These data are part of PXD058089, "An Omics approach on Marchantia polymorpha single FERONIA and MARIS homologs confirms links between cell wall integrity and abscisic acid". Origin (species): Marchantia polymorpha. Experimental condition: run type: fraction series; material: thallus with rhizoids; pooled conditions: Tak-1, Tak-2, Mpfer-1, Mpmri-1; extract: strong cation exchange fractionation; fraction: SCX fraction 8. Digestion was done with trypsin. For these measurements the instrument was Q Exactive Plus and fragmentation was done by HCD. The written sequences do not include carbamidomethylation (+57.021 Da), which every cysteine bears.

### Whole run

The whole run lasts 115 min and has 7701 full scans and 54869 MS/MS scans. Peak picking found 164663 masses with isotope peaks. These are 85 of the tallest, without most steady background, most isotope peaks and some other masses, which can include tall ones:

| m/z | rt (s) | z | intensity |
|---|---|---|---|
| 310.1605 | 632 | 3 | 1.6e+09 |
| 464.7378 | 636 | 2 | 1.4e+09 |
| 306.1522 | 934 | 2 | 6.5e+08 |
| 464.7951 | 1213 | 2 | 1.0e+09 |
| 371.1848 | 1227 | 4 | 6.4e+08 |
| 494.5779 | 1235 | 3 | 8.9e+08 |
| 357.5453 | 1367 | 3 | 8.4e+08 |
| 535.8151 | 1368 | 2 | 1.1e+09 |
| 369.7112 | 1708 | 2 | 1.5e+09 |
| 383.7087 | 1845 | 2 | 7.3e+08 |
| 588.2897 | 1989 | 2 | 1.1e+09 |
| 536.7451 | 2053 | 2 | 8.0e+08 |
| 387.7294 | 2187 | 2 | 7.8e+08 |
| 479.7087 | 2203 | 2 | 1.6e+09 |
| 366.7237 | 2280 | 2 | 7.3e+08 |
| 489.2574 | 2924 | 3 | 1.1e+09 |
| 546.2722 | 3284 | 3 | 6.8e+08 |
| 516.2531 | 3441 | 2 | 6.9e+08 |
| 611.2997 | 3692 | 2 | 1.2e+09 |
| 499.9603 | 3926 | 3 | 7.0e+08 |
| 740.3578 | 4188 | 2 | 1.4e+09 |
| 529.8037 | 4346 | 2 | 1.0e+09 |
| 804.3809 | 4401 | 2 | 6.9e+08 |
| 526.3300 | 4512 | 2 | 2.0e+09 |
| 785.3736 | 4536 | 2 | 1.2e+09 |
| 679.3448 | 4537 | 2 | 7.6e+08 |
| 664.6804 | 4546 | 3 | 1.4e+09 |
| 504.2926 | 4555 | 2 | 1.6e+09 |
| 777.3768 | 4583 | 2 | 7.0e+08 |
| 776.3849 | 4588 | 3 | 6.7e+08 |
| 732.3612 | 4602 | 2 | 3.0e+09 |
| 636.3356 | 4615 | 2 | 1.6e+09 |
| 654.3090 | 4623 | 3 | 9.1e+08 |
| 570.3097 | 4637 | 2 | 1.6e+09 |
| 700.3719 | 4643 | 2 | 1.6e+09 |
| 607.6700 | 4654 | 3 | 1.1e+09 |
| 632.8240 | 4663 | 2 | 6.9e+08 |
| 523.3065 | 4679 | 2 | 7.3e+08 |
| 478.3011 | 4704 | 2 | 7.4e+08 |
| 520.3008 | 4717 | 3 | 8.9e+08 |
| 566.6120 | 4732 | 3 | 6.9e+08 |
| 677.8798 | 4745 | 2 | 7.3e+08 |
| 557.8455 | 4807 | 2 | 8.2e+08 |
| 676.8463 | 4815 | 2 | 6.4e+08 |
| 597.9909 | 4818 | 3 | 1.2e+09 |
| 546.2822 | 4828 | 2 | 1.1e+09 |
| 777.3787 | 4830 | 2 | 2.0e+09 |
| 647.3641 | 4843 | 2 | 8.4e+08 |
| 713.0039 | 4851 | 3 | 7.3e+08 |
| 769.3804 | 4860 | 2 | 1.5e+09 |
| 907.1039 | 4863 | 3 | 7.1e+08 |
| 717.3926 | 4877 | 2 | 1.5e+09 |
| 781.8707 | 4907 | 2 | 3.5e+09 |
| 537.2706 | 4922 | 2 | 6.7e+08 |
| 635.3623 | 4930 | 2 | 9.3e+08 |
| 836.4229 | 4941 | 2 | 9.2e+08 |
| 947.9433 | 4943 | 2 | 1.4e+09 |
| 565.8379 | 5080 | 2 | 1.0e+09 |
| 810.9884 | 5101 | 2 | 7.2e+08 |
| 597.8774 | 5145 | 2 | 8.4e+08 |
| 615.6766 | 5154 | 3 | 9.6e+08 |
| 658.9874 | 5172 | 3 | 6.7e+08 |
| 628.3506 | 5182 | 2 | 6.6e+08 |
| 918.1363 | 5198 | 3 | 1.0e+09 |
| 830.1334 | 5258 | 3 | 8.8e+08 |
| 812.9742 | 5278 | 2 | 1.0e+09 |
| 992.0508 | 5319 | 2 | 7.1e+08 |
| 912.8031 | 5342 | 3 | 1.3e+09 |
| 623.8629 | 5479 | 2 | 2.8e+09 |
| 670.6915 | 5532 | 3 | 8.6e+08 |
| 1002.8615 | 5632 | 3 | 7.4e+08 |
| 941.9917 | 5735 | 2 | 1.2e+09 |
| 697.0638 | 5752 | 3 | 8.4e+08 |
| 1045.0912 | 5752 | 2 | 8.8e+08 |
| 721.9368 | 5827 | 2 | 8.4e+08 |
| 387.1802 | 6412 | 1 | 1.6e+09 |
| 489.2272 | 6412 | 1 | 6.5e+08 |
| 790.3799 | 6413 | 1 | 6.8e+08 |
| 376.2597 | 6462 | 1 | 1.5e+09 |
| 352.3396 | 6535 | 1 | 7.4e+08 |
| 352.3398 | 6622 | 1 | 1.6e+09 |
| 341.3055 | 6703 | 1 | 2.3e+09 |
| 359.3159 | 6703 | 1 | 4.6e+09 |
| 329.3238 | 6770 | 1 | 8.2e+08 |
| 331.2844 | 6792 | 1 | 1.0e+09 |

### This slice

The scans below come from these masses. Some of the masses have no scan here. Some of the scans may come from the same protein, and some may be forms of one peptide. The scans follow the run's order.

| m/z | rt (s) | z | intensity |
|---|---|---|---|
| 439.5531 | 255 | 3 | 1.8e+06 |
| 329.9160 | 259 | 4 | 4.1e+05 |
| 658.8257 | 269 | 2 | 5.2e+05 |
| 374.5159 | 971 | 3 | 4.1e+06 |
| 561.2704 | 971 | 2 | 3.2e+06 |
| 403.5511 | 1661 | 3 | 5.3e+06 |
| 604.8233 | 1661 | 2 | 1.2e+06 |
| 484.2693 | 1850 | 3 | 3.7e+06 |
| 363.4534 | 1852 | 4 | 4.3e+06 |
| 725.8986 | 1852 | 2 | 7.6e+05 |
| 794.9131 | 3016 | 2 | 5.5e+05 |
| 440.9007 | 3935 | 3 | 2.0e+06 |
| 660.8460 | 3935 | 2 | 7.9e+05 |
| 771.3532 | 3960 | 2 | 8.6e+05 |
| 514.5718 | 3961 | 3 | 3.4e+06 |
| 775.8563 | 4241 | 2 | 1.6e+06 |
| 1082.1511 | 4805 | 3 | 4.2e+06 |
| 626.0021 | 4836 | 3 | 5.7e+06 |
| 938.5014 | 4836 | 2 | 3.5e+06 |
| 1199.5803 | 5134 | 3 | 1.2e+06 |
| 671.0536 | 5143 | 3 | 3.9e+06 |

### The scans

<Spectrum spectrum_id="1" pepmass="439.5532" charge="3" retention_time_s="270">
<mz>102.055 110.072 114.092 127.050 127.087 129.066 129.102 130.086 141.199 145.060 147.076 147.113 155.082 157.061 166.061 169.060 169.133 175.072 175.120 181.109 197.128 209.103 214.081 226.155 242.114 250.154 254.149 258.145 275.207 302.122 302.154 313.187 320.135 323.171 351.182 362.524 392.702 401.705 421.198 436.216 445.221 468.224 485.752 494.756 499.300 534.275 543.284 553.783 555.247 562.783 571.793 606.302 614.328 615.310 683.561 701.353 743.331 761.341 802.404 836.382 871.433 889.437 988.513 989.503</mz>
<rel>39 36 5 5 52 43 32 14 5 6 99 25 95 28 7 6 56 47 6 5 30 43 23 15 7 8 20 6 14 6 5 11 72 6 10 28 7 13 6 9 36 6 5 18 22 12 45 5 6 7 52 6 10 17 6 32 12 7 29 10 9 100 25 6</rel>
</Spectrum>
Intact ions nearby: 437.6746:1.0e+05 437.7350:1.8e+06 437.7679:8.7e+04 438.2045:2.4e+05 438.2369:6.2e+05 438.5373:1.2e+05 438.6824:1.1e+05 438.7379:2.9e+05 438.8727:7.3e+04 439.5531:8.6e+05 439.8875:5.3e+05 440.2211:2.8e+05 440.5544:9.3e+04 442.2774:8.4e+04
Matched peaks:
y_8+: 889.437
a_2+: 147.076
int GP: 155.082
int PV-CO: 169.133
int GP-CO: 127.087
y_11++: 571.793
b_2+: 175.072
y_10++: 543.284
y_8++: 445.221
imm H: 110.072
y_1-H2O+: 129.102
y_6+: 701.353
int PV: 197.128
y_7+: 802.404
b_2-H2O+: 157.061
y_10+++: 362.524
y_1+: 147.113
y_9+: 988.513
b_3-H2O+: 214.081
y_4+: 499.300
int GPV: 254.149
y_9++: 494.756
y_12++: 615.310
y_2+: 275.207
y_1-NH3+: 130.086
y_7++: 401.705
y_10-H2O++: 534.275
y_5+: 614.328
y_6++: 351.182
y_8-H2O+: 871.433
y_8-H2O++: 436.216
y_4++: 250.154
y_11-H2O++: 562.783
int SGP: 242.114
y_7-H2O++: 392.702
int SG: 145.060
y_12-H2O++: 606.302
int SG-H2O: 127.050
y_9-H2O++: 485.752
Candidates:
1. SSGPVSTSDSHKK | 99%

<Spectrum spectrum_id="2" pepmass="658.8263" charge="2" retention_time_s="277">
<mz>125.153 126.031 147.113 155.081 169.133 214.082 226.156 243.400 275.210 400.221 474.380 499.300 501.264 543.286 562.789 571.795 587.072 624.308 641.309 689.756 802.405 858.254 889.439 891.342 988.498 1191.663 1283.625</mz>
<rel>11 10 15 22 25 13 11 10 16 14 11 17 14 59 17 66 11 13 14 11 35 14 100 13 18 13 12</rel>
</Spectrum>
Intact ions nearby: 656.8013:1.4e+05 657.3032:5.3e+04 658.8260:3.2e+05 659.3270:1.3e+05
The same neutral mass as scan 1, at another charge and at about the same time. Recurring here: scan 1's y_1+, y_2+, y_4+, y_7+, y_8+, y_9+, y_10++ and y_11++.
Matched peaks:
y_8+: 889.439
y_11++: 571.795
y_10++: 543.286
y_7+: 802.405
int GP: 155.081
y_9+: 988.498
y_11-H2O++: 562.789
y_4+: 499.300
y_2+: 275.210
y_1+: 147.113
b_3-H2O+: 214.082
Candidates:
1. SSGPVSTSDSHKK | 99%

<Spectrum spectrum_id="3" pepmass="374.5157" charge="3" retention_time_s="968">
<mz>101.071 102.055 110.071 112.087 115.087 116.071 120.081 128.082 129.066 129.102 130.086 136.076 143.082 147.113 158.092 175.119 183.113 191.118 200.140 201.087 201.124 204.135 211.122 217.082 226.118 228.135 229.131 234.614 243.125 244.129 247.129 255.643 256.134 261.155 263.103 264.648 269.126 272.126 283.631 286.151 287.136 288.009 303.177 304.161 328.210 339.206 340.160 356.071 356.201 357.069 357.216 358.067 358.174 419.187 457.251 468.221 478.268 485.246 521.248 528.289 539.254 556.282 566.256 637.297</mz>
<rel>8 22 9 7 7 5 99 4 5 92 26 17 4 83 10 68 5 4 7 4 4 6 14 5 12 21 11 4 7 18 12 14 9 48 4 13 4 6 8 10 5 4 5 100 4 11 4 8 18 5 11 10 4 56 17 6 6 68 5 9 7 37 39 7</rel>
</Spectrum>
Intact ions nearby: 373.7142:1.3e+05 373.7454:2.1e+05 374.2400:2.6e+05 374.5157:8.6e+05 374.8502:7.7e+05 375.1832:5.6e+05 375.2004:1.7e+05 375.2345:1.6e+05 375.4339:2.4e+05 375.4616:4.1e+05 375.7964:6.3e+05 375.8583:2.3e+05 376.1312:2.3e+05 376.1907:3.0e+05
Matched peaks:
y_2+: 304.161
imm F: 120.081
y_1+: 175.119
b_4+: 485.246
y_3+: 419.187
y_4+: 566.256
b_5+: 556.282
imm E: 102.055
b_3+: 356.201
a_4+: 457.251
y_1-NH3+: 158.092
y_2-H2O+: 286.151
a_5+: 528.289
imm Q: 101.071
y_4++: 283.631
b_4++: 243.125
y_5+: 637.297
b_5-NH3+: 539.254
imm R-NH3: 112.087
b_4-NH3+: 468.221
y_2-NH3+: 287.136
a_3+: 328.210
int EA: 201.087
b_4-NH3++: 234.614
int FD: 263.103
Candidates:
1. ARQEAFDER | 99%

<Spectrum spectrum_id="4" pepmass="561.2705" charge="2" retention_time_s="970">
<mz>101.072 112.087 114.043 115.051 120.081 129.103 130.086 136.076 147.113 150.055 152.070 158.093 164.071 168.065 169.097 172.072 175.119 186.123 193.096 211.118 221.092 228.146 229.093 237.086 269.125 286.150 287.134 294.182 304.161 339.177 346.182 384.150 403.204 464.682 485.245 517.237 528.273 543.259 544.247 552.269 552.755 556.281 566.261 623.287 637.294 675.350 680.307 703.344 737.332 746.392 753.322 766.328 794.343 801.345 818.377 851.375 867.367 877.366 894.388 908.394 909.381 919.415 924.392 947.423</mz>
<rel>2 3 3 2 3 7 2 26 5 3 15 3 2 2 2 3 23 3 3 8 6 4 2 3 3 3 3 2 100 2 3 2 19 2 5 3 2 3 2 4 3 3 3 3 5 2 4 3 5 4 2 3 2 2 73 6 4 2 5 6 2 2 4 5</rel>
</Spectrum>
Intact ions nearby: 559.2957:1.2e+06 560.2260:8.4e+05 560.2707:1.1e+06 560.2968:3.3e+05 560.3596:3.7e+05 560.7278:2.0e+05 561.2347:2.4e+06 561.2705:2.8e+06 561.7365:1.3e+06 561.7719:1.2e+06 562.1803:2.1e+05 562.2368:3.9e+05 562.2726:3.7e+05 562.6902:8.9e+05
Same neutral mass as scan 3, in a different charge state and at about the same time. Recurring here: scan 3's b_4+, b_5+, y_1+, y_2+, y_4+ and y_5+.
Matched peaks:
y_2+: 304.161
b_7+: 818.377
y_1+: 175.119
b_2-NH3+: 211.118
y_7+: 894.388
b_4+: 485.245
y_5+: 637.294
b_8+: 947.423
b_2+: 228.146
precursor-H2O++: 552.269
imm R-NH3: 112.087
y_2-NH3+: 287.134
y_4+: 566.261
y_6+: 766.328
y_8-NH3++: 517.237
y_1-NH3+: 158.093
y_2-H2O+: 286.150
imm F: 120.081
b_6+: 703.344
b_5+: 556.281
precursor-NH3++: 552.755
imm Q: 101.072
y_7-NH3+: 877.366
b_3-NH3+: 339.177
b_7-NH3+: 801.345
Candidates:
1. ARQEAFDER | 99%

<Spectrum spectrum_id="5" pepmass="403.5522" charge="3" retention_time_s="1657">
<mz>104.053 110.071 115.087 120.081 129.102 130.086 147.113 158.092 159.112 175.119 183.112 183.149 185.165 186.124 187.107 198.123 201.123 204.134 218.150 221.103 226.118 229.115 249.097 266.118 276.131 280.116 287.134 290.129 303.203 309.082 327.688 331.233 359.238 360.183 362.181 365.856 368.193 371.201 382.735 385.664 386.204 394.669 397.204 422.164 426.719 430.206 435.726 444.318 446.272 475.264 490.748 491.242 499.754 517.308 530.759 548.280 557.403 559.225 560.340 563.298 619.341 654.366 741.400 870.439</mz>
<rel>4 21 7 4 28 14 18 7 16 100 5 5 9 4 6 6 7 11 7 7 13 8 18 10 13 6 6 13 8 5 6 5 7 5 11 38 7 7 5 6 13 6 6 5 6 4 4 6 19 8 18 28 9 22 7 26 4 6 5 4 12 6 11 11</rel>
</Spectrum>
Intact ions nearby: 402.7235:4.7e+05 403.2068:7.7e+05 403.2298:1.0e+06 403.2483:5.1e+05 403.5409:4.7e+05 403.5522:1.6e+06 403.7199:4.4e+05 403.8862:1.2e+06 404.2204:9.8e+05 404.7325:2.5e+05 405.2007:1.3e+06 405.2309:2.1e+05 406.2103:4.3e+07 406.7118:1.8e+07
Matched peaks:
y_1+: 175.119
y_10+++: 365.856
y_9-NH3++: 491.242
y_10++: 548.280
y_5+: 517.308
imm H: 110.071
y_4+: 446.272
y_9-H2O++: 490.748
int PQ: 226.118
y_8+: 870.439
y_7+: 741.400
y_9++: 499.754
y_1-NH3+: 158.092
int SL: 201.123
y_7++: 371.201
y_3+: 359.238
y_8-H2O++: 426.719
y_6+: 654.366
int PQ-CO: 198.123
y_6++: 327.688
int SL-H2O: 183.112
a_2+: 183.149
y_8++: 435.726
Candidates:
1. LPQESHASLAR | 99%

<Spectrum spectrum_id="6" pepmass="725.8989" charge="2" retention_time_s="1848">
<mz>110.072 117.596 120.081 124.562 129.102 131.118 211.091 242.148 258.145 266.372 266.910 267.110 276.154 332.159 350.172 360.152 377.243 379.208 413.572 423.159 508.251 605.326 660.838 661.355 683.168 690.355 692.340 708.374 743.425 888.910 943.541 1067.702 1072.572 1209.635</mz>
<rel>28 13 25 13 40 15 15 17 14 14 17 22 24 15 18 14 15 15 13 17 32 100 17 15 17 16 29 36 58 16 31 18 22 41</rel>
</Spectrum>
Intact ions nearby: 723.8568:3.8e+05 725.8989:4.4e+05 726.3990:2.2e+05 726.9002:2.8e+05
Matched peaks:
y_10++: 605.326
y_6+: 743.425
y_10+: 1209.635
y_1-H2O+: 129.102
b_6+: 708.374
b_4+: 508.251
y_8+: 943.541
imm H: 110.072
y_2+: 276.154
int HE: 267.110
y_9+: 1072.572
b_2+: 242.148
y_11-NH3++: 660.838
b_6-H2O+: 690.355
b_3+: 379.208
y_2-H2O+: 258.145
Candidates:
1. IQHESIPLKEEK | 90%

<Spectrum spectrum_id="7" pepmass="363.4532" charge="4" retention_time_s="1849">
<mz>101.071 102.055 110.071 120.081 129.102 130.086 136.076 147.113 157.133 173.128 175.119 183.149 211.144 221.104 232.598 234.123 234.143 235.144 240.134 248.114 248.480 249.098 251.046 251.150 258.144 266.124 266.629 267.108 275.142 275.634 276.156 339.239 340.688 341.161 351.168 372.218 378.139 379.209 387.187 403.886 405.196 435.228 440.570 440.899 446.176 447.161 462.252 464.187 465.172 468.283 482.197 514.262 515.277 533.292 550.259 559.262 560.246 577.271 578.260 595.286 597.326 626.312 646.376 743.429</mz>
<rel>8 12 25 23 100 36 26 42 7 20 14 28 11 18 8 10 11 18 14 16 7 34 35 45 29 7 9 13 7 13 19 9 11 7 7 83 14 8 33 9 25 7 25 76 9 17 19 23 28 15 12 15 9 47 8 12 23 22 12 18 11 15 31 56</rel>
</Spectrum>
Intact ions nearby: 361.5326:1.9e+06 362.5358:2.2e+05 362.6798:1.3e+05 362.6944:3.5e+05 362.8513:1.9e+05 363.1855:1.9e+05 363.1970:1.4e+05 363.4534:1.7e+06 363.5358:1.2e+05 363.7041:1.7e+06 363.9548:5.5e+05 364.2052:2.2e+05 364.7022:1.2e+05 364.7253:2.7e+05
The same neutral mass as scan 6, at another charge and at about the same time. The peaks in common include scan 6's b_3+, y_2+ and y_6+.
Matched peaks:
y_1-H2O+: 129.102
y_6++: 372.218
y_6+: 743.429
y_4+: 533.292
y_1+: 147.113
y_1-NH3+: 130.086
y_3-H2O+: 387.187
y_5+: 646.376
y_2-H2O+: 258.144
imm H: 110.071
y_3+: 405.196
b_5-H2O+: 577.271
y_2+: 276.156
b_5+: 595.286
int PLKE: 468.283
int QHES: 482.197
b_5-NH3+: 578.260
imm E: 102.055
int PLKEE: 597.326
y_4-H2O+: 515.277
y_10+++: 403.886
int PLK: 339.239
imm Q: 101.071
b_3+: 379.209
y_6+++: 248.480
Candidates:
1. IQHESIPLKEEK | 99%

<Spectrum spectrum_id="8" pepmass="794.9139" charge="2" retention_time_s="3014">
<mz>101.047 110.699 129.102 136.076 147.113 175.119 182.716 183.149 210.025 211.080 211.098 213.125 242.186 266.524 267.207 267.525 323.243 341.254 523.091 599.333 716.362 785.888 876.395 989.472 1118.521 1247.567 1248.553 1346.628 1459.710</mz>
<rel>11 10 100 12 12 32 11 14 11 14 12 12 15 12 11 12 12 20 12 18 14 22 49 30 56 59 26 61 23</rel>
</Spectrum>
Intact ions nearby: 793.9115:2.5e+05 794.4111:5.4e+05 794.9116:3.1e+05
Matched peaks:
y_11+: 1346.628
y_10+: 1247.567
y_9+: 1118.521
y_7+: 876.395
y_1+: 175.119
y_8+: 989.472
y_12+: 1459.710
precursor-NH3++: 785.888
b_3+: 341.254
b_5+: 599.333
b_2+: 242.186
y_6+: 716.362
b_3-H2O+: 323.243
Candidates:
1. KLVEELCNAQVER isolated at M+1 | 99%

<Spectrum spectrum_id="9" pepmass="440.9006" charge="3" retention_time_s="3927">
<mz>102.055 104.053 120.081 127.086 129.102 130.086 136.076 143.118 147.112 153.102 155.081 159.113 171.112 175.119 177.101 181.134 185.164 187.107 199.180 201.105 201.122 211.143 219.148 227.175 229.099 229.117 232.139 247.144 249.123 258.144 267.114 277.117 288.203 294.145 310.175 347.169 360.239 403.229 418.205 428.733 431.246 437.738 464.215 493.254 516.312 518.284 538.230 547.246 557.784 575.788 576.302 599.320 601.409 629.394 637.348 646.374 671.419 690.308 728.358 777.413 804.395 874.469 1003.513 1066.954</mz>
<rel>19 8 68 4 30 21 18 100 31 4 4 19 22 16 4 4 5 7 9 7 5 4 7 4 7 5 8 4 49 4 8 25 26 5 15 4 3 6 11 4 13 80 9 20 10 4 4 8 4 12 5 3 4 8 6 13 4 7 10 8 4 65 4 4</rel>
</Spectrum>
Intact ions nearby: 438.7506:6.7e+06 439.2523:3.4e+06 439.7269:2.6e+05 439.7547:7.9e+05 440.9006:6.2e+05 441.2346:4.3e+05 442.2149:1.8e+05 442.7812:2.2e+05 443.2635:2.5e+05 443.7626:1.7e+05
Matched peaks:
a_2+: 143.118
y_7++: 437.738
imm F: 120.081
y_7+: 874.469
int FE-CO: 249.123
y_1+: 147.112
y_1-H2O+: 129.102
int FE: 277.117
b_2+: 171.112
y_1-NH3+: 130.086
y_8-H2O++: 493.254
imm E: 102.055
y_5+: 646.374
y_9++: 575.788
int PMKELE: 728.358
y_6+: 777.413
imm M: 104.053
int PM-CO: 201.105
int VF-CO: 219.148
int PM: 229.099
int VF: 247.144
b_2-H2O+: 153.102
y_7-H2O++: 428.733
y_2-H2O+: 258.144
y_4+: 518.284
y_8+: 1003.513
int PMKEL: 599.320
Candidates:
1. AVFEPMKELEK | 99%

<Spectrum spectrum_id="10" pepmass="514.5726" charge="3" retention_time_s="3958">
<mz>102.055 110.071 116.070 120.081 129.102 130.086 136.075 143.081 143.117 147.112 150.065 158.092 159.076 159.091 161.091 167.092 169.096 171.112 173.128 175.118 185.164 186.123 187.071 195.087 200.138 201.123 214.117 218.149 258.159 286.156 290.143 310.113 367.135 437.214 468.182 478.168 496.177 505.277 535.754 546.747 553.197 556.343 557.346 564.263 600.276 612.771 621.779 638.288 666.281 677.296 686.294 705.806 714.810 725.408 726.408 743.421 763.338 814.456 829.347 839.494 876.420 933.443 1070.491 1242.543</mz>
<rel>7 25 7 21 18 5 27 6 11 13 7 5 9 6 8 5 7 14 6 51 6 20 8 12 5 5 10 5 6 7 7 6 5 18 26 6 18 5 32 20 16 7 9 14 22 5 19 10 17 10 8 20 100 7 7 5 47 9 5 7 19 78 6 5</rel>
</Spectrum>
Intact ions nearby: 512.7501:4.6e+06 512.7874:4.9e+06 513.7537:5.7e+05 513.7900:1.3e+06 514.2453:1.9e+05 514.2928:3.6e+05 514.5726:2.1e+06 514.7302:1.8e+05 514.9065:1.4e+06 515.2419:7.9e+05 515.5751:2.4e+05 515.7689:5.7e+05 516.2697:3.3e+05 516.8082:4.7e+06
Matched peaks:
y_12++: 714.810
y_7+: 933.443
y_1+: 175.118
y_5+: 763.338
y_8++: 535.754
imm Y: 136.075
imm H: 110.071
y_4+: 600.276
imm F: 120.081
y_12-H2O++: 705.806
y_10++: 621.779
y_6+: 876.420
y_3+: 437.214
b_7+: 666.281
b_2+: 171.112
y_9++: 564.263
int GH: 195.087
a_2+: 143.117
y_11-H2O++: 677.296
a_7+: 638.288
int GE-CO: 159.076
int GE: 187.071
y_11++: 686.294
imm E: 102.055
y_2+: 290.143
y_8+: 1070.491
int DGH: 310.113
y_1-NH3+: 158.092
y_10-H2O++: 612.771
int GH-CO: 167.092
int DGHG: 367.135
y_10+: 1242.543
Candidates:
1. IGEDGHGIYYFDR | 99%

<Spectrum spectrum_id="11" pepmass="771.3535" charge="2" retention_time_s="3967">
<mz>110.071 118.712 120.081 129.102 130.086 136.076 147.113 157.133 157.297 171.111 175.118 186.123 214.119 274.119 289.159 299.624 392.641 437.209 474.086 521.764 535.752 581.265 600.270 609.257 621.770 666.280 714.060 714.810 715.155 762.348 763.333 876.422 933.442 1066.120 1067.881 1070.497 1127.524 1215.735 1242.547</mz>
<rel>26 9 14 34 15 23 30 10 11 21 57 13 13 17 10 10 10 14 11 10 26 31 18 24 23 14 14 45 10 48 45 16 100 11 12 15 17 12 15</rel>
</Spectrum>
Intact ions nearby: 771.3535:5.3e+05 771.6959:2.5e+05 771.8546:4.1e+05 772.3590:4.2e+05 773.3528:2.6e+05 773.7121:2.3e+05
Same neutral mass as scan 10, in a different charge state and at about the same time. Recurring here: that scan's y_5+, y_6+, y_7+, y_8+, y_8++, y_10+, y_10++ and y_12++.
Matched peaks:
y_7+: 933.442
y_1+: 175.118
precursor-H2O++: 762.348
y_5+: 763.333
y_12++: 714.810
a_6+: 581.265
y_8++: 535.752
imm H: 110.071
b_6+: 609.257
imm Y: 136.076
y_10++: 621.770
b_2+: 171.111
y_4+: 600.270
y_9+: 1127.524
y_6+: 876.422
y_8+: 1070.497
y_10+: 1242.547
y_3+: 437.209
b_7+: 666.280
imm F: 120.081
Candidates:
1. IGEDGHGIYYFDR | 99%

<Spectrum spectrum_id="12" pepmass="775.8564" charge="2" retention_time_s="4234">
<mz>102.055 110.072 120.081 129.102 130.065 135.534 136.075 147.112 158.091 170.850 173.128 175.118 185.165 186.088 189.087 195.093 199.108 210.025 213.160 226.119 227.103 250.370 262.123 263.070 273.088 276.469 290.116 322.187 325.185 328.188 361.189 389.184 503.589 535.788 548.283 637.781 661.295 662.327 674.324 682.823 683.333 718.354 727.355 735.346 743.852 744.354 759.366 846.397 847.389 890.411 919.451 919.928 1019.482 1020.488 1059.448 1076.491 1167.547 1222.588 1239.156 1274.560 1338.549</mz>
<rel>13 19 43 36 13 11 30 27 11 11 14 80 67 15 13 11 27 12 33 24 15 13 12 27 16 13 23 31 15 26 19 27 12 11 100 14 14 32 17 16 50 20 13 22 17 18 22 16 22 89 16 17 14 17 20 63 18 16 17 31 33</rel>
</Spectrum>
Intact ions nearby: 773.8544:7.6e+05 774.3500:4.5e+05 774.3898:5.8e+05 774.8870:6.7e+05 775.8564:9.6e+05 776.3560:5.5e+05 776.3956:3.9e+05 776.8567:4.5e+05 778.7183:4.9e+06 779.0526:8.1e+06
Matched peaks:
y_4+: 548.283
y_7+: 890.411
y_1+: 175.118
a_2+: 185.165
y_8+: 1076.491
imm F: 120.081
y_10+: 1338.549
b_2+: 213.160
y_5+: 662.327
y_2+: 322.187
y_10-CH4SO+: 1274.560
int DM[Oxidation]: 263.070
int PE-CO: 199.108
b_3+: 328.188
precursor-CH4SO++ isotope: 744.354
precursor-CH4SO++: 743.852
int PE: 227.103
b_5+: 661.295
imm E: 102.055
y_1-NH3+: 158.091
Candidates:
1. VLDM[Oxidation]WNNNPEFR | 99%

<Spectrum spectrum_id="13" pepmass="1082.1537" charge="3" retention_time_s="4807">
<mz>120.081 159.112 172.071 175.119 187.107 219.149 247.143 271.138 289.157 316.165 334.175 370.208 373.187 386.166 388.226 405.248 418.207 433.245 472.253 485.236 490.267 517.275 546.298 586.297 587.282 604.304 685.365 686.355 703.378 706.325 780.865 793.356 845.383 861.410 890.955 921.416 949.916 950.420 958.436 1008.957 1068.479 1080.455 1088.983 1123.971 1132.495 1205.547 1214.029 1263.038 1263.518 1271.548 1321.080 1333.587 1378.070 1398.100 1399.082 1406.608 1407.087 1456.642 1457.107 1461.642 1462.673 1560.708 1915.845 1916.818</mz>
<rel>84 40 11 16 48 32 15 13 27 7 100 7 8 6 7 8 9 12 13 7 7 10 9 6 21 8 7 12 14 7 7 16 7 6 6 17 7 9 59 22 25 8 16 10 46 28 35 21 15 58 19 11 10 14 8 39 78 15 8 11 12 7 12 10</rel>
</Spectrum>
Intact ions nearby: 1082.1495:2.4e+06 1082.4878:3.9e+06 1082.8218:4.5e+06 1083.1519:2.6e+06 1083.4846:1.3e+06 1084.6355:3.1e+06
Matched peaks:
b_3+: 334.175
imm F: 120.081
y_16++: 958.436
y_21++: 1271.548
b_2+: 187.107
y_19++: 1132.495
a_2+: 159.112
y_24++: 1406.608
y_20++: 1214.029
int VF-CO: 219.149
y_10+: 1205.547
y_2+: 289.157
b_10+: 1068.479
y_17++: 1008.957
b_6-NH3+: 587.282
y_21-NH3++: 1263.038
y_22++: 1321.080
y_8+: 921.416
y_7+: 793.356
y_1+: 175.119
b_19++: 1088.983
int VF: 247.143
y_24-NH3++: 1398.100
b_7+: 703.378
int VGN: 271.138
b_5-H2O+: 472.253
b_4+: 433.245
y_16+: 1915.845
b_7-NH3+: 686.355
int GN: 172.071
y_12+: 1461.642
y_11+: 1333.587
y_19-NH3++: 1123.971
y_23++: 1378.070
int FVGN: 418.207
y_5+: 546.298
y_16-NH3++ isotope: 950.420
a_4+: 405.248
b_6+: 604.304
b_19-NH3++: 1080.455
y_6+: 706.325
y_14++: 845.383
b_7-H2O+: 685.365
y_3+: 388.226
y_13++: 780.865
int VGNV: 370.208
int EVQQ: 485.236
b_5+: 490.267
y_13+: 1560.708
b_3-H2O+: 316.165
y_16-NH3++: 949.916
b_6-H2O+: 586.297
int GNVD: 386.166
Candidates:
1. SVFVGNVDYSCTPEEVQQHFQSCGTVNR | 99%

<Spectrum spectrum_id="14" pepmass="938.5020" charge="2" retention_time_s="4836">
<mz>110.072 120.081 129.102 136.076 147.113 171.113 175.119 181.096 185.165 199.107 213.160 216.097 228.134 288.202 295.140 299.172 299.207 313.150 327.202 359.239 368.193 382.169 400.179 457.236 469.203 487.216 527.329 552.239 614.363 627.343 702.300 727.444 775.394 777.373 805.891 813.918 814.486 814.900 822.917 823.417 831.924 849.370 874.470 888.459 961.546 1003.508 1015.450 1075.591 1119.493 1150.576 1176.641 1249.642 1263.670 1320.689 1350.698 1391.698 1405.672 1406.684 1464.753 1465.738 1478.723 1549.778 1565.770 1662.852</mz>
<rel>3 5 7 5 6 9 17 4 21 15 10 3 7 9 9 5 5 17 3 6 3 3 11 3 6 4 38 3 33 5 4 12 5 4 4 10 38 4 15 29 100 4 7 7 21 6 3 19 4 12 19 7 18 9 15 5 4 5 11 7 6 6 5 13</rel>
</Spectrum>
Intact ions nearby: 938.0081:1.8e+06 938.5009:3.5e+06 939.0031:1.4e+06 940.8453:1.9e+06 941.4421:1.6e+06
Compared with scan 9, this peptide measures about 555.31 Da heavier. The peaks in common include scan 9's y_1+, y_7+ and y_8+.
Matched peaks:
y_9+: 1150.576
b_2+: 171.113
y_11+: 1320.689
b_3+: 228.134
y_10+: 1249.642
y_7+: 874.470
y_1-H2O+: 129.102
y_14+: 1549.778
y_1+: 147.113
y_8+: 1003.508
a_4+: 299.207
y_14++: 775.394
imm F: 120.081
b_8+: 627.343
y_12+: 1391.698
b_4+: 327.202
Candidates:
1. VAGVASAAVFEPMKELEK | 90%
Looks chimeric with: VLPTNSSTNFSLSPAALR [z=2] - y_1+ 175.119, b_2+ 213.160, y_2+ 288.202, y_3+ 359.239, y_5+ 527.329, y_6+ 614.363, y_7+ 727.444, y_9+ 961.546, y_10+ 1075.591, y_12+ 1263.670, y_13+ 1350.698

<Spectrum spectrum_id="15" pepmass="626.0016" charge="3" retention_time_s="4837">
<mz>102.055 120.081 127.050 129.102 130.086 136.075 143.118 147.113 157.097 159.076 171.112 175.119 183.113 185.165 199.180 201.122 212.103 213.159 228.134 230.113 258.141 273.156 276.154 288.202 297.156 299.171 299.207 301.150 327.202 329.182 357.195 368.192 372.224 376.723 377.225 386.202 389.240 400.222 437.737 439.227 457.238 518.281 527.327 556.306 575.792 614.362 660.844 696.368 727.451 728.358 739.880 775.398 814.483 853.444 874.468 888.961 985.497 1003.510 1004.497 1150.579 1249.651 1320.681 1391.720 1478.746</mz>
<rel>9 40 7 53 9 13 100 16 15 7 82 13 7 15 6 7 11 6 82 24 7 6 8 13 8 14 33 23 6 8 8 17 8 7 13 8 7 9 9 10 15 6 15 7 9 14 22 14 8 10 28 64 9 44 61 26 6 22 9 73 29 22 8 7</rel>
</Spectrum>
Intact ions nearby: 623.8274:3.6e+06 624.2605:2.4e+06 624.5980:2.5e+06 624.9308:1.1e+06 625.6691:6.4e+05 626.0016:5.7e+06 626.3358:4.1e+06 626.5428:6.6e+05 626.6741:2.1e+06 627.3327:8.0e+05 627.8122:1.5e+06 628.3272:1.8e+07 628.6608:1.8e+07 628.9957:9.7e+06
The same neutral mass as scan 14, at another charge and at about the same time. Shared peaks include that scan's y_1+, y_7+, y_8+, y_9+, y_10+, y_11+, y_12+ and y_14++.
Matched peaks:
a_2+: 143.118
b_3+: 228.134
b_2+: 171.112
y_9+: 1150.579
y_14++: 775.398
y_7+: 874.468
y_1-H2O+: 129.102
y_16++: 853.444
imm F: 120.081
a_4+: 299.207
y_10+: 1249.651
y_13++: 739.880
y_17++: 888.961
int ASA: 230.113
int ASAA: 301.150
y_11+: 1320.681
y_11++: 660.844
y_8+: 1003.510
y_1+: 147.113
int GV: 157.097
int AGVA: 299.171
y_12++: 696.368
int ASA-H2O: 212.103
int PMKELE: 728.358
y_9++: 575.792
imm E: 102.055
y_1-NH3+: 130.086
y_7++: 437.737
int VASA: 329.182
y_2+: 276.154
y_12+: 1391.720
int PMK: 357.195
y_3+: 389.240
y_13+: 1478.746
int AS: 159.076
b_7+: 556.306
y_2-H2O+: 258.141
y_8-H2O+: 985.497
b_4+: 327.202
y_4+: 518.281
Candidates:
1. VAGVASAAVFEPMKELEK | 99%

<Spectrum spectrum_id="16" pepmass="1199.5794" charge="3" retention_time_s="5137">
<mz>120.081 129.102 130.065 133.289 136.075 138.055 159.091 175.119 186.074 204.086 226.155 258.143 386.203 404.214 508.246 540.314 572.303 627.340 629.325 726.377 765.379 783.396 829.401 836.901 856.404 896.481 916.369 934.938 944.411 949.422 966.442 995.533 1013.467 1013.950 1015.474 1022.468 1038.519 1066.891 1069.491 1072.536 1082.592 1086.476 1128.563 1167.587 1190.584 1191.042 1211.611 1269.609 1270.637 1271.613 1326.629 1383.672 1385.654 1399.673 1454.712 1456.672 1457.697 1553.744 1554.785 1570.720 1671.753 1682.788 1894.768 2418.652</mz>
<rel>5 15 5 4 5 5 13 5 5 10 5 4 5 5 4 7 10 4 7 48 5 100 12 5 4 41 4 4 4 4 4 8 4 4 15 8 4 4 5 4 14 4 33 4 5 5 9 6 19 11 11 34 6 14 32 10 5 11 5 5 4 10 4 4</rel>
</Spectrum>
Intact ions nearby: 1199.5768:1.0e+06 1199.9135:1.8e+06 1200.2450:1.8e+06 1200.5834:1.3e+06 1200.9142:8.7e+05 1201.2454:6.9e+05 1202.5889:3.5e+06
Matched peaks:
y_8+: 783.396
y_7+: 726.377
y_9+: 896.481
y_14+: 1383.672
b_10+: 1128.563
y_15+: 1454.712
b_12+: 1270.637
b_9+: 1015.474
y_1-H2O+: 129.102
y_11+: 1082.592
b_13+: 1399.673
imm W: 159.091
b_8+: 829.401
b_15-NH3+: 1553.744
y_13+: 1326.629
y_5+: 572.303
y_12+: 1211.611
b_19++: 1022.468
y_10+: 995.533
b_5+: 540.314
y_6+: 629.325
b_15+: 1570.720
y_8-H2O+: 765.379
y_3+: 404.214
y_3-H2O+: 386.203
b_2+: 226.155
y_24-NH3++: 1191.042
b_17-NH3++: 856.404
b_9++: 508.246
b_6+: 627.340
b_19-NH3++: 1013.950
b_18-NH3++: 949.422
y_18++: 934.938
b_19-H2O++: 1013.467
y_2-H2O+: 258.143
Candidates:
1. KPSNLSSDWIAAEGNTGWEVAGDESVLGPGPAQEK | 99%

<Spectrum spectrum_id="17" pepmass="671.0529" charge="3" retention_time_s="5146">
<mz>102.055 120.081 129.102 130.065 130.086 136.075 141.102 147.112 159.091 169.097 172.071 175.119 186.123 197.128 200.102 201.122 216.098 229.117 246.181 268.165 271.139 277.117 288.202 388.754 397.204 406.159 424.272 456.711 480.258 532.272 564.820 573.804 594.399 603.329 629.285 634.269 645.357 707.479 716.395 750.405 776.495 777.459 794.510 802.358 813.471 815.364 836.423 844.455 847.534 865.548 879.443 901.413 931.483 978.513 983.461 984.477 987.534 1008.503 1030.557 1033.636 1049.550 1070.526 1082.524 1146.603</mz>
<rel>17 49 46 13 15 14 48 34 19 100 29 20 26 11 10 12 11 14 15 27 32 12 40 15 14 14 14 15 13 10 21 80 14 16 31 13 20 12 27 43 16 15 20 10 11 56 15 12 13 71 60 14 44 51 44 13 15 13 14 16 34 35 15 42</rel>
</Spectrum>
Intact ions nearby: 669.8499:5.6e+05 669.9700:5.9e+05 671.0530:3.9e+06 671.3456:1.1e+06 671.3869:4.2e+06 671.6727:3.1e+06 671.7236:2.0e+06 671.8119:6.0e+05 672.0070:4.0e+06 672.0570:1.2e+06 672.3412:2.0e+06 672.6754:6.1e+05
Matched peaks:
int AP: 169.097
y_10++: 573.804
b_9+: 865.548
y_7+: 879.443
y_8+: 978.513
imm F: 120.081
int AP-CO: 141.102
a_2+: 129.102
y_6+: 750.405
y_10+: 1146.603
y_1+: 147.112
y_9+: 1049.550
int PAV: 268.165
b_8+: 794.510
imm E: 102.055
y_5+: 603.329
b_8-H2O+: 776.495
b_11+: 1033.636
y_1-NH3+: 130.086
y_2+: 246.181
b_8-H2O++: 388.754
int PAVE: 397.204
int VE: 229.117
b_9-H2O++: 424.272
b_6+: 594.399
int EFE: 406.159
b_9-H2O+: 847.534
b_7+: 707.479
int LS: 201.122
int EF: 277.117
int PV: 197.128
Candidates:
1. VGLKPVLSAPAVEFEEVVK | 99%
Looks chimeric with: RVEEDWPAVSQALEDIR [z=3] - y_1+ 175.119, y_2+ 288.202, y_4+ 532.272, b_5+ 629.285, y_5+ 645.357, y_6+ 716.395, b_6+ 815.364, y_7+ 844.455, y_8+ 931.483, b_8+ 983.461, b_9+ 1082.524

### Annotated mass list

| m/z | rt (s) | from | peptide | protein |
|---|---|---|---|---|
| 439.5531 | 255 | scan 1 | SSGPVSTSDSHKK | Proton pump-interactor 1 (A0A176WN40) |
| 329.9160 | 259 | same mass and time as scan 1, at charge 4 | SSGPVSTSDSHKK | Proton pump-interactor 1 (A0A176WN40) |
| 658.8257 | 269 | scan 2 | SSGPVSTSDSHKK | Proton pump-interactor 1 (A0A176WN40) |
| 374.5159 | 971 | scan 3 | ARQEAFDER | Proton pump-interactor 1 (A0A176WN40) |
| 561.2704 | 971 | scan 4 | ARQEAFDER | Proton pump-interactor 1 (A0A176WN40) |
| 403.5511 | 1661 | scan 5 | LPQESHASLAR | Ferritin (A0AAF6AXU3) |
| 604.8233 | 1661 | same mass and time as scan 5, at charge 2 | LPQESHASLAR | Ferritin (A0AAF6AXU3) |
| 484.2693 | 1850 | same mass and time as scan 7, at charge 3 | IQHESIPLKEEK | Proton pump-interactor 1 (A0A176WN40) |
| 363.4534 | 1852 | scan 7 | IQHESIPLKEEK | Proton pump-interactor 1 (A0A176WN40) |
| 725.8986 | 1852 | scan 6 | IQHESIPLKEEK | Proton pump-interactor 1 (A0A176WN40) |
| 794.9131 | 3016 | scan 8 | KLVEELCNAQVER isolated at M+1 | Proton pump-interactor 1 (A0A176WN40) |
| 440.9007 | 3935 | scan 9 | AVFEPMKELEK | Ferritin (A0AAF6AXU3) |
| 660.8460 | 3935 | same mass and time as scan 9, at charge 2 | AVFEPMKELEK | Ferritin (A0AAF6AXU3) |
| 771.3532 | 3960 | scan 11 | IGEDGHGIYYFDR | Ferritin (A0AAF6AXU3) |
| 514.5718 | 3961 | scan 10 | IGEDGHGIYYFDR | Ferritin (A0AAF6AXU3) |
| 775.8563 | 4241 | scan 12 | VLDM[Oxidation]WNNNPEFR | Proton pump-interactor 1 (A0A176WN40) |
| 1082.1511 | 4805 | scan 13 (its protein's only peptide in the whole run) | SVFVGNVDYSCTPEEVQQHFQSCGTVNR | RRM domain-containing protein (A0A176W5I1) (rests on one peptide) |
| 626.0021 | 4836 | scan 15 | VAGVASAAVFEPMKELEK | Ferritin (A0AAF6AXU3) |
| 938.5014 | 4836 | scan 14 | VAGVASAAVFEPMKELEK | Ferritin (A0AAF6AXU3) |
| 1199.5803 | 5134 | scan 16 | KPSNLSSDWIAAEGNTGWEVAGDESVLGPGPAQEK | Proton pump-interactor 1 (A0A176WN40) |
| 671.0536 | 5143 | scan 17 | VGLKPVLSAPAVEFEEVVK | Ferritin (A0AAF6AXU3) |

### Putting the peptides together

- Scans 1, 2, 3, 4, 6, 7, 8, 12 and 16: 6 peptides of Proton pump-interactor 1 (AXG93_4280s1100, A0A176WN40). These scans cover residues 126-160, 290-301, 389-397, 431-455 and 524-536 of its 742 residues.
- Scans 5, 9, 10, 11, 14, 15 and 17: 5 peptides of Ferritin (Mp_3g05830, A0AAF6AXU3). These scans cover residues 46-63, 68-78, 149-167 and 227-239 of its 246 residues.